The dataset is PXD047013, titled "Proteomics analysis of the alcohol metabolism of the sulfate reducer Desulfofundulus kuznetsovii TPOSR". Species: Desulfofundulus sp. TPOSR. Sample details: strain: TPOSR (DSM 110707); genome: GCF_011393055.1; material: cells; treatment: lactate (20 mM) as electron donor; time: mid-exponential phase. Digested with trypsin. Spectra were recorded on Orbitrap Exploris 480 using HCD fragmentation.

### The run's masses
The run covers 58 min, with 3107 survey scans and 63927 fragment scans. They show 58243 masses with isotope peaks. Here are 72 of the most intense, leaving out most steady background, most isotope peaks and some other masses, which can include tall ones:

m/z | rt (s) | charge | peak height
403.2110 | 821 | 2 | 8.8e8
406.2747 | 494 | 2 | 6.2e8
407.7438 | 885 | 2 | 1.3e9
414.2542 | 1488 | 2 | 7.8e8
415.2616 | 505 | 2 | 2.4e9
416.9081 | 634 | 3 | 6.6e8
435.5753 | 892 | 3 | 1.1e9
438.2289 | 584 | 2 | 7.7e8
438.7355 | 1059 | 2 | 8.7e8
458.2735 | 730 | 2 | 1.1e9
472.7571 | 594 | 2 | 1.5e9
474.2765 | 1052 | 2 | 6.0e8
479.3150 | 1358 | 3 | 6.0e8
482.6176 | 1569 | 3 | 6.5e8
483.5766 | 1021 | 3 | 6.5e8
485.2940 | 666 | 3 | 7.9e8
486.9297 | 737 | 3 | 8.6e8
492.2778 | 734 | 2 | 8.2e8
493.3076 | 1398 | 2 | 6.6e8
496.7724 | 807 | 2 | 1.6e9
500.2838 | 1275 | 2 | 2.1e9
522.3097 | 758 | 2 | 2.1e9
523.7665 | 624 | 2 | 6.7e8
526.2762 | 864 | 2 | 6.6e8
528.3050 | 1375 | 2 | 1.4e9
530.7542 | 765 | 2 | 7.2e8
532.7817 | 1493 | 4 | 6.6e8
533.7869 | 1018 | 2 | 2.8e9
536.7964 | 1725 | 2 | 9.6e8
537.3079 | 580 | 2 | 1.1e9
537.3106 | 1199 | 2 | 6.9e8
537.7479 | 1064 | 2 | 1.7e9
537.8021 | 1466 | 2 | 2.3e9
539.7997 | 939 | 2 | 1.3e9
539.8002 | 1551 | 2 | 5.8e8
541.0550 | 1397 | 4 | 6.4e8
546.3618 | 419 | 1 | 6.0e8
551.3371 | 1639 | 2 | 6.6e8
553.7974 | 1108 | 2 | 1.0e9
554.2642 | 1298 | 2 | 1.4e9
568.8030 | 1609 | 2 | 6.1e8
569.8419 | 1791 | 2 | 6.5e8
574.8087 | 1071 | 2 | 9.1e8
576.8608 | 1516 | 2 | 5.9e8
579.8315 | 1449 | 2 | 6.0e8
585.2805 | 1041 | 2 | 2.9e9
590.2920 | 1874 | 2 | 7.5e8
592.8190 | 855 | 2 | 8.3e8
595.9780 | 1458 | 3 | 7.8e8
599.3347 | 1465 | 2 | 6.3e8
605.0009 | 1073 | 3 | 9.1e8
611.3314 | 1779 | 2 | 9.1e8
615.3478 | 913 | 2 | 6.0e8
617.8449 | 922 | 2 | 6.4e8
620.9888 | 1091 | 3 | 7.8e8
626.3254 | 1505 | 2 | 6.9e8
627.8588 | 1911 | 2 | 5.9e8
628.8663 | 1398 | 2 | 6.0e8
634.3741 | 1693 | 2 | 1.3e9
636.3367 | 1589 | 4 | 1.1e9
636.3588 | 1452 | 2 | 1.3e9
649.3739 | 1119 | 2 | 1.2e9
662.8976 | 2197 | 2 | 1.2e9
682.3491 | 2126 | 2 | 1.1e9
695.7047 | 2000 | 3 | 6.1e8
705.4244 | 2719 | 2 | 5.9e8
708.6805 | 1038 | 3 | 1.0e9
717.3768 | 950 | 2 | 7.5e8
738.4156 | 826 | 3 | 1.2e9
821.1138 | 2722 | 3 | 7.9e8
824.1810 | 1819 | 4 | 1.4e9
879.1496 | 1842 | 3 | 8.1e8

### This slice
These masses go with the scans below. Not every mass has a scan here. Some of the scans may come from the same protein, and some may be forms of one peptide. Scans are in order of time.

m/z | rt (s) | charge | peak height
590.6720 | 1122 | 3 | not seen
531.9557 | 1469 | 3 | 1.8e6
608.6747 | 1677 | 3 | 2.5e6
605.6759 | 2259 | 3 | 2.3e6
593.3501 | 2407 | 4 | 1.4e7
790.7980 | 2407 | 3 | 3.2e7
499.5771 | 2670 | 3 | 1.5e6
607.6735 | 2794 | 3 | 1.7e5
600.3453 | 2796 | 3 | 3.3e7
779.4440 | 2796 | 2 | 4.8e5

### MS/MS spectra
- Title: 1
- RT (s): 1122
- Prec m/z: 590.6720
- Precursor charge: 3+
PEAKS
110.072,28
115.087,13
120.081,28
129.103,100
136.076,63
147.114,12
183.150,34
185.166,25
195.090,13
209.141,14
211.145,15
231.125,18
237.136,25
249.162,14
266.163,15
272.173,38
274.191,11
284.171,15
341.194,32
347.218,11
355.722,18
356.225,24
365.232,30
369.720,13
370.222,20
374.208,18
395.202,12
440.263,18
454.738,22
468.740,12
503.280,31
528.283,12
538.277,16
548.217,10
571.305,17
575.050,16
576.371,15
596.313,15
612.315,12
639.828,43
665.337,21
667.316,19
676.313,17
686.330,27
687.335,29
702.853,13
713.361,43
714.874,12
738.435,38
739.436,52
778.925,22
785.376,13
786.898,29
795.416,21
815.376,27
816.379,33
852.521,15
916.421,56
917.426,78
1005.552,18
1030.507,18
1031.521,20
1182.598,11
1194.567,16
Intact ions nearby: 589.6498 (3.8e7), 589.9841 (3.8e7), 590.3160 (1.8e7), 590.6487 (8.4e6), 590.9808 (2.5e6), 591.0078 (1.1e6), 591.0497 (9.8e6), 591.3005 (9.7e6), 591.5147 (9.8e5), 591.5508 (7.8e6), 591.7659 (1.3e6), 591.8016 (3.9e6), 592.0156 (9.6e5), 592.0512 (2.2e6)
What each peak is: 147.114 y1 +K, 785.376 y7, 1182.598 y11, 665.337 y12++ +F, 714.874 y13++ +V, 778.925 y14++ +K, 129.103 y1-H2O, 185.166 a2, 120.081 Imm-F, 136.076 Imm-Y
Rank 1: VLKVFPTAKYDSATTK via the M+1 peak (moderate)

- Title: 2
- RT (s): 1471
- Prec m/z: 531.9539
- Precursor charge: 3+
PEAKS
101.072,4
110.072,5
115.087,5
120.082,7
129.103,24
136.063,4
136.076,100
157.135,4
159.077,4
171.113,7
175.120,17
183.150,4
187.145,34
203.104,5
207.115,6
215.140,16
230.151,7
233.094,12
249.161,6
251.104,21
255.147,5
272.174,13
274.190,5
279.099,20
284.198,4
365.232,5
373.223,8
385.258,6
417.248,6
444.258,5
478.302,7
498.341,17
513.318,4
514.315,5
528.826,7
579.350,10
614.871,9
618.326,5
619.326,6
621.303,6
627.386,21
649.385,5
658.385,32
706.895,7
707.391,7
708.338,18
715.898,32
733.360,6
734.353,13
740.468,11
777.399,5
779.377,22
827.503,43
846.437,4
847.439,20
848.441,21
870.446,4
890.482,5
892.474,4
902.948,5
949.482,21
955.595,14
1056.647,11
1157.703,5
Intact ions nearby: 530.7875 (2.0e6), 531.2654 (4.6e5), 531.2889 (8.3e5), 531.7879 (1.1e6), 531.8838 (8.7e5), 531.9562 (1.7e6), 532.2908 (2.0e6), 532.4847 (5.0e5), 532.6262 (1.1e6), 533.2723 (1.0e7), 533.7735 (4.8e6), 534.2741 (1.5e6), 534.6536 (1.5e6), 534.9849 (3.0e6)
What each peak is: 175.120 y1 +R, 272.174 y2 +P, 385.258 y3 +L, 498.341 y4 +L, 627.386 y5 +E, 740.468 y6 +I, 827.503 y7 +S, 955.595 y8 +K, 478.302 y8++, 1056.647 y9 +T, 528.826 y9++, 1157.703 y10 +T, 579.350 y10++, 614.871 y11++ +A, 658.385 y12++ +S, 715.898 y13++ +D, 279.099 b2 +YD, 255.147 y2-NH3, 649.385 y12-H2O++, 706.895 y13-H2O++, 707.391 y13-NH3++, 251.104 a2, 159.077 internal SA, 203.104 internal TT, 230.151 internal TK, 136.076 Imm-Y
Rank 1: YDSATTKSIELLPR (strong)

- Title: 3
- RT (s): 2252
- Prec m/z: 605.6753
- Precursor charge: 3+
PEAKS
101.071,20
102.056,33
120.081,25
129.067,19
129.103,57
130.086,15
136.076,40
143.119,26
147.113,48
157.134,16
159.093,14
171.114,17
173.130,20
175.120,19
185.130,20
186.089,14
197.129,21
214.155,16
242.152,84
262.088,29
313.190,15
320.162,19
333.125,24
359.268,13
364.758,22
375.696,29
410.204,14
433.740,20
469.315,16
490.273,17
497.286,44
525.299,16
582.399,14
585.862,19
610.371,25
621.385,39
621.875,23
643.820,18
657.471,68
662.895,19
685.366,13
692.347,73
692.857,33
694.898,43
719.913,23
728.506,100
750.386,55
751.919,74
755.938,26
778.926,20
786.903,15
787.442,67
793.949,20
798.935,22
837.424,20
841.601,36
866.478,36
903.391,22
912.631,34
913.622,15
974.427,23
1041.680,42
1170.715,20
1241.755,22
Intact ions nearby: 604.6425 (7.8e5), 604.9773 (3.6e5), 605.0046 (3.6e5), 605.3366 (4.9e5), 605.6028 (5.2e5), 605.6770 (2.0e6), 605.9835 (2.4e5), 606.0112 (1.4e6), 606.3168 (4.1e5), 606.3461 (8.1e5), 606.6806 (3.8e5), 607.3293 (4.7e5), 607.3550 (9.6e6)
What each peak is: 147.113 y1 +K, 359.268 y3 +VI, 657.471 y6 +GLK, 728.506 y7 +A, 364.758 y7++, 841.601 y8 +L, 912.631 y9 +A, 1041.680 y10 +E, 1170.715 y11 +E, 585.862 y11++, 1241.755 y12 +A, 621.385 y12++, 694.898 y13++ +M(ox), 751.919 y14++ +N, 787.442 y15++ +A, 525.299 y15+++, 129.067 b2 +AG, 242.152 b3 +L, 313.190 b4 +A, 903.391 b9, 974.427 b10 +A, 129.103 y1-H2O, 130.086 y1-NH3, 662.895 y13-CH4SO++, 778.926 y15-NH3++, 410.204 b5-NH3, 101.071 a2, 214.155 a3, 143.119 internal GL-CO, 157.134 internal LA-CO, 171.114 internal GL, 185.130 internal LA, 186.089 internal AN, 262.088 internal NM(ox), 333.125 internal ANM(ox), 102.056 Imm-E
Rank 1: AGLANM(ox)AEEALAGLKVIK (very strong)

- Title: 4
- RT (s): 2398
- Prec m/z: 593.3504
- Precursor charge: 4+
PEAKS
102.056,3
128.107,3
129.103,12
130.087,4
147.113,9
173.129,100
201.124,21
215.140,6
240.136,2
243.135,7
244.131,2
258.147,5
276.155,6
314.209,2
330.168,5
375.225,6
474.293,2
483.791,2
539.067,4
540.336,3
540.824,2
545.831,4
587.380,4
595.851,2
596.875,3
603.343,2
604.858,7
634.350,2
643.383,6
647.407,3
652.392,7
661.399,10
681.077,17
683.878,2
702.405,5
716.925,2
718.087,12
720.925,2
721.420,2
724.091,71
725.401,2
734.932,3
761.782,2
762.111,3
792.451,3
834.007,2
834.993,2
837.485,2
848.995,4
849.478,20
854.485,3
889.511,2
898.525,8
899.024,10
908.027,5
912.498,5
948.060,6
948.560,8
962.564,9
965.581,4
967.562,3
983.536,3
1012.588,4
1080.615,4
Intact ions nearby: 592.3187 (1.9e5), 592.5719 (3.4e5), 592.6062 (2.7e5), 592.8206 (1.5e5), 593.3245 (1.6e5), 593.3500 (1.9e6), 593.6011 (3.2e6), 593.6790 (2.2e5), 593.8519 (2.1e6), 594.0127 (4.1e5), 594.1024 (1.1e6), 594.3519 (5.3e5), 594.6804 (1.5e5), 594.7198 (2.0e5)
What each peak is: 147.113 y1 +K, 276.155 y2 +E, 375.225 y3 +V, 474.293 y4 +V, 587.380 y5 +L, 702.405 y6 +D, 849.478 y7 +F, 962.564 y8 +I, 545.831 y9++ +K, 603.343 y10++ +D, 716.925 y12++ +VK, 908.027 y15++ +PRE, 643.383 y16+++ +L, 681.077 y17+++ +L, 724.091 y18+++ +E, 761.782 y19+++ +I, 201.124 b2 +SI, 330.168 b3 +E, 834.993 b14++, 129.103 y1-H2O, 130.087 y1-NH3, 258.147 y2-H2O, 899.024 y15-H2O++, 1012.588 y17-NH3++, 173.129 a2, 215.140 internal IE-CO, 243.135 internal IE, 244.131 internal KD, 725.401 internal PREVKD, 102.056 Imm-E, 762.111 y19+++ iso1
Rank 1: SIELLPREVKDKIFDLVVEK (very strong)

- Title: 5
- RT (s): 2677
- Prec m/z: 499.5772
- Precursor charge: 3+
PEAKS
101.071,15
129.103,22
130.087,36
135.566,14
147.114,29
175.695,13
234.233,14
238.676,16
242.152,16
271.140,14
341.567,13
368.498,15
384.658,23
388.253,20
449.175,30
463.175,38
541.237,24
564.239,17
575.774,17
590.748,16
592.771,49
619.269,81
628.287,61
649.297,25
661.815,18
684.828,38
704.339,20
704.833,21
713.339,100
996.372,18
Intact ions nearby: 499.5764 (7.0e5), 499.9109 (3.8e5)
Compared with scan 3, the neutral mass is about 318.29 Da lighter. Shared peaks include scan 3's b3 and y1. Shifted by that mass, divided by the ion's charge: scan 3's y14++ to 592.771 (y11++ here), y15++ to 628.287 (y12++ here).
What each peak is: 147.114 y1 +K, 388.253 y4 +AGL, 592.771 y11++, 628.287 y12++ +A, 684.828 y13++ +L, 713.339 y14++ +G, 242.152 b3 +AGL, 996.372 b10, 129.103 y1-H2O, 130.087 y1-NH3, 704.339 y14-H2O++, 704.833 y14-NH3++, 541.237 b6-NH3, 101.071 a2
Rank 1: AGLANMAEEALAGLK plus a calcium ion in place of two protons (+37.947 Da), site not determined (strong)

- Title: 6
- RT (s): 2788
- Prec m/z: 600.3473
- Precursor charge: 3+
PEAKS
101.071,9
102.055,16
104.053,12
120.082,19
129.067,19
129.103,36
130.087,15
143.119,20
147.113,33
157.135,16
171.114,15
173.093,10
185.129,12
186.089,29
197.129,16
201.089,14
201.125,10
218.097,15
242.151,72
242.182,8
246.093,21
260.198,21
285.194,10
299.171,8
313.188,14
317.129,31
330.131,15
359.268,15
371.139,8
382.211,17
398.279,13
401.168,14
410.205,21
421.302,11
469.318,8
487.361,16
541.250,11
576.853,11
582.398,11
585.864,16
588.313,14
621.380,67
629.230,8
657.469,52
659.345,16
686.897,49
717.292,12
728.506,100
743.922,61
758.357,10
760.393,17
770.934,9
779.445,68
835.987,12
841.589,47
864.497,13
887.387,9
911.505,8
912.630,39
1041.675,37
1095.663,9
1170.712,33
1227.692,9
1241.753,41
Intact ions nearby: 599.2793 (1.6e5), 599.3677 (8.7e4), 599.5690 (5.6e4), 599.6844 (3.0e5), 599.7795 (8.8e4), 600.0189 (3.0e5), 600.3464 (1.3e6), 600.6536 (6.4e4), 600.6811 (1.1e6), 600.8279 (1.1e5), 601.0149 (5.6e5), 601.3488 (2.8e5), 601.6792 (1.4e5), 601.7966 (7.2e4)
Relative to scan 3, the neutral mass is about 15.98 Da lighter. Recurring here: scan 3's y7, y8, y9, y10, y11, y11++, y12 and y12++. Moved by the same mass, divided by the ion's charge: scan 3's b9 to 887.387, y13++ to 686.897, y14++ to 743.922, y15++ to 779.445.
What each peak is: 147.113 y1 +K, 260.198 y2 +I, 359.268 y3 +V, 487.361 y4 +K, 657.469 y6 +GL, 728.506 y7 +A, 841.589 y8 +L, 421.302 y8++, 912.630 y9 +A, 1041.675 y10 +E, 1170.712 y11 +E, 585.864 y11++, 1241.753 y12 +A, 621.380 y12++, 686.897 y13++ +M, 743.922 y14++ +N, 779.445 y15++ +A, 835.987 y16++ +L, 864.497 y17++ +G, 129.067 b2 +AG, 242.151 b3 +L, 313.188 b4 +A, 758.357 b8, 887.387 b9 +E, 129.103 y1-H2O, 130.087 y1-NH3, 576.853 y11-H2O++, 770.934 y15-NH3++, 410.205 b5-NH3, 541.250 b6-NH3, 101.071 a2, 285.194 a4, 143.119 internal GL-CO, 157.135 internal LA-CO, 171.114 internal GL, 173.093 internal AE-CO, 185.129 internal LA, 186.089 internal AN, 201.089 internal AE, 218.097 internal NM-CO, 246.093 internal NM, 299.171 internal LAN, 317.129 internal ANM, 330.131 internal AEE, 398.279 internal GLKV, 401.168 internal AEEA, 102.055 Imm-E, 104.053 Imm-M
Rank 1: AGLANMAEEALAGLKVIK (very strong)

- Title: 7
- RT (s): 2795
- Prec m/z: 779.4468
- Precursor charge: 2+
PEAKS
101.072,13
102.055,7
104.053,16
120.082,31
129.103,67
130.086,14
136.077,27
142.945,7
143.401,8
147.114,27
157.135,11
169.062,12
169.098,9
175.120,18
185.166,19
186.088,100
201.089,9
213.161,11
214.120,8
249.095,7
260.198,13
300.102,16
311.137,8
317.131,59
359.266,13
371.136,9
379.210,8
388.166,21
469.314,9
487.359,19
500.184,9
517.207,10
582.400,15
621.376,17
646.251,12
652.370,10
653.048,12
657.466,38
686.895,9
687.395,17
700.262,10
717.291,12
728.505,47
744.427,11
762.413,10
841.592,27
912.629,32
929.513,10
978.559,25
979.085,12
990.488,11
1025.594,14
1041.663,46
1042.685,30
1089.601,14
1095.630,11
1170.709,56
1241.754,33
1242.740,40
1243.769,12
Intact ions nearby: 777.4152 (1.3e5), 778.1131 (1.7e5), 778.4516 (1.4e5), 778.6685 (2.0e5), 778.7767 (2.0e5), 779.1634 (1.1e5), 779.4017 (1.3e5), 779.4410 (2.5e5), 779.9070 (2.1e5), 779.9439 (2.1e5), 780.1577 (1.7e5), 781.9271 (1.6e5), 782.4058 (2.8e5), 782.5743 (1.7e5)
Relative to scan 6, this peptide measures about 241.14 Da lighter. The two peak together, so the shorter may have broken off the longer in the ion source. Shared peaks include scan 6's y7, y8, y9, y10, y11, y12, y12++ and y13++. Shifted by that mass: scan 6's b8 to 517.207 (b5 here), b9 to 646.251 (b6 here).
What each peak is: 147.114 y1 +K, 260.198 y2 +I, 359.266 y3 +V, 487.359 y4 +K, 657.466 y6 +GL, 728.505 y7 +A, 841.592 y8 +L, 912.629 y9 +A, 1041.663 y10 +E, 1170.709 y11 +E, 1241.754 y12 +A, 621.376 y12++, 686.895 y13++ +M, 186.088 b2 +AN, 317.131 b3 +M, 388.166 b4 +A, 517.207 b5 +E, 646.251 b6 +E, 717.291 b7 +A, 129.103 y1-H2O, 130.086 y1-NH3, 169.062 b2-NH3, 300.102 b3-NH3, 371.136 b4-NH3, 500.184 b5-NH3, 700.262 b7-NH3, 185.166 internal VI-CO, 201.089 internal AE, 213.161 internal VI, 102.055 Imm-E, 104.053 Imm-M
Rank 1: ANMAEEALAGLKVIK (strong)

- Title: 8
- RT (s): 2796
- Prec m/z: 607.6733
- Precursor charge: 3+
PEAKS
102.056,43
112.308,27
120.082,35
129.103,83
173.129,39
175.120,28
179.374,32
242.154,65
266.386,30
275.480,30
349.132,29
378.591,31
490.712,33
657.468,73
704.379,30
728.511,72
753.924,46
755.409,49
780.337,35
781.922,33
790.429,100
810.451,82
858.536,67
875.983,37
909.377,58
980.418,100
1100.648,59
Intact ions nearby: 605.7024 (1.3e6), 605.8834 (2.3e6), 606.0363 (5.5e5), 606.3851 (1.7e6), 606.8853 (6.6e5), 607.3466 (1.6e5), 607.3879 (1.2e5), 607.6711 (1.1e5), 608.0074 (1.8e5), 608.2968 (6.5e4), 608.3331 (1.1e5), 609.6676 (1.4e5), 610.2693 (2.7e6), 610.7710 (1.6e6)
What each peak is: 657.468 y6, 728.511 y7 +A, 790.429 y15++, 242.154 b3 +AGL, 780.337 b8, 909.377 b9 +E, 980.418 b10 +A, 129.103 y1-H2O, 781.922 y15-NH3++, 102.056 Imm-E
Rank 1: AGLANMAEEALAGLKVIK, carrying a sodium ion in place of a proton (+21.982 Da) at an undetermined site (weak)

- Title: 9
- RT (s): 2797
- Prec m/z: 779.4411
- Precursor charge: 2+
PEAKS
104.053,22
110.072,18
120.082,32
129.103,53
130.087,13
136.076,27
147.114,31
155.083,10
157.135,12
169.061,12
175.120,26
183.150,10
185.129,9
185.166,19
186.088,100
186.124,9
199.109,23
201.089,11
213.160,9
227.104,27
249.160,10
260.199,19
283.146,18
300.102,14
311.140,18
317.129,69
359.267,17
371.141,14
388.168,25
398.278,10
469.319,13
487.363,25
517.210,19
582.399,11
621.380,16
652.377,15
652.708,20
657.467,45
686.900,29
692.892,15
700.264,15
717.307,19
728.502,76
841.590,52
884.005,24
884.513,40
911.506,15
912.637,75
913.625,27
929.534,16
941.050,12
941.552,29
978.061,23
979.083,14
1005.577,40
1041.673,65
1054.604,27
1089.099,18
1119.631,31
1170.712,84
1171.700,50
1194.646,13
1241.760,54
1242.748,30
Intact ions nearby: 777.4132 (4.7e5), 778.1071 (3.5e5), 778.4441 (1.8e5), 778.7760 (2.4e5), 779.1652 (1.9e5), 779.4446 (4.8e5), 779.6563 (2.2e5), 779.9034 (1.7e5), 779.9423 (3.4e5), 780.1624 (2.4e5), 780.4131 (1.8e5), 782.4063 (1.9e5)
The same precursor as scan 7 and at about the same time. The peaks in common include that scan's y7, y8, y9, y10, y11, y12, y12++ and y13++.
What each peak is: 147.114 y1 +K, 260.199 y2 +I, 359.267 y3 +V, 487.363 y4 +K, 657.467 y6 +GL, 728.502 y7 +A, 841.590 y8 +L, 912.637 y9 +A, 1041.673 y10 +E, 1170.712 y11 +E, 1241.760 y12 +A, 621.380 y12++, 686.900 y13++ +M, 186.088 b2 +AN, 317.129 b3 +M, 388.168 b4 +A, 517.210 b5 +E, 129.103 y1-H2O, 130.087 y1-NH3, 169.061 b2-NH3, 300.102 b3-NH3, 371.141 b4-NH3, 700.264 b7-NH3, 157.135 internal AL-CO, 185.129 internal AL, 185.166 internal VI-CO, 201.089 internal AE, 213.160 internal VI, 398.278 internal GLKV, 104.053 Imm-M
Rank 1: ANMAEEALAGLKVIK (very strong)

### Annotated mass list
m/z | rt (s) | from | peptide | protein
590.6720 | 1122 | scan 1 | VLKVFPTAKYDSATTK via the M+1 peak (uncertain) | Uncharacterized protein (A0A1M6L4V5), if the peptide is right
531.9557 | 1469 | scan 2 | YDSATTKSIELLPR | Uncharacterized protein (A0A1M6L4V5)
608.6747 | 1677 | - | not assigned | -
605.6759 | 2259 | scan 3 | AGLANM(ox)AEEALAGLKVIK | Uncharacterized protein (A0A1M6L4V5)
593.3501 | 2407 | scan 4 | SIELLPREVKDKIFDLVVEK | Uncharacterized protein (A0A1M6L4V5)
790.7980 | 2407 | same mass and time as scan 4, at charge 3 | SIELLPREVKDKIFDLVVEK | Uncharacterized protein (A0A1M6L4V5)
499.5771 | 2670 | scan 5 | AGLANMAEEALAGLK and a calcium ion in place of two protons (+37.947 Da), position not fixed by the fragments | Uncharacterized protein (A0A1M6L4V5)
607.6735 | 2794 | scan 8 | AGLANMAEEALAGLKVIK with a sodium ion in place of a proton (+21.982 Da); the site is not settled (only a guess) | Uncharacterized protein (A0A1M6L4V5), if the peptide is right
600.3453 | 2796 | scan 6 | AGLANMAEEALAGLKVIK | Uncharacterized protein (A0A1M6L4V5)
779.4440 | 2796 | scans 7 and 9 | ANMAEEALAGLKVIK | Uncharacterized protein (A0A1M6L4V5)

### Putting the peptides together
- Scans 2, 3, 4, 5, 6, 7 and 9: 5 peptides of Uncharacterized protein (SAMN02745219_03056, A0A1M6L4V5, Desulfofundulus thermosubterraneus). These scans cover residues 20-37 and 57-83 of its 96 residues. Scans 1 and 8 may belong here too.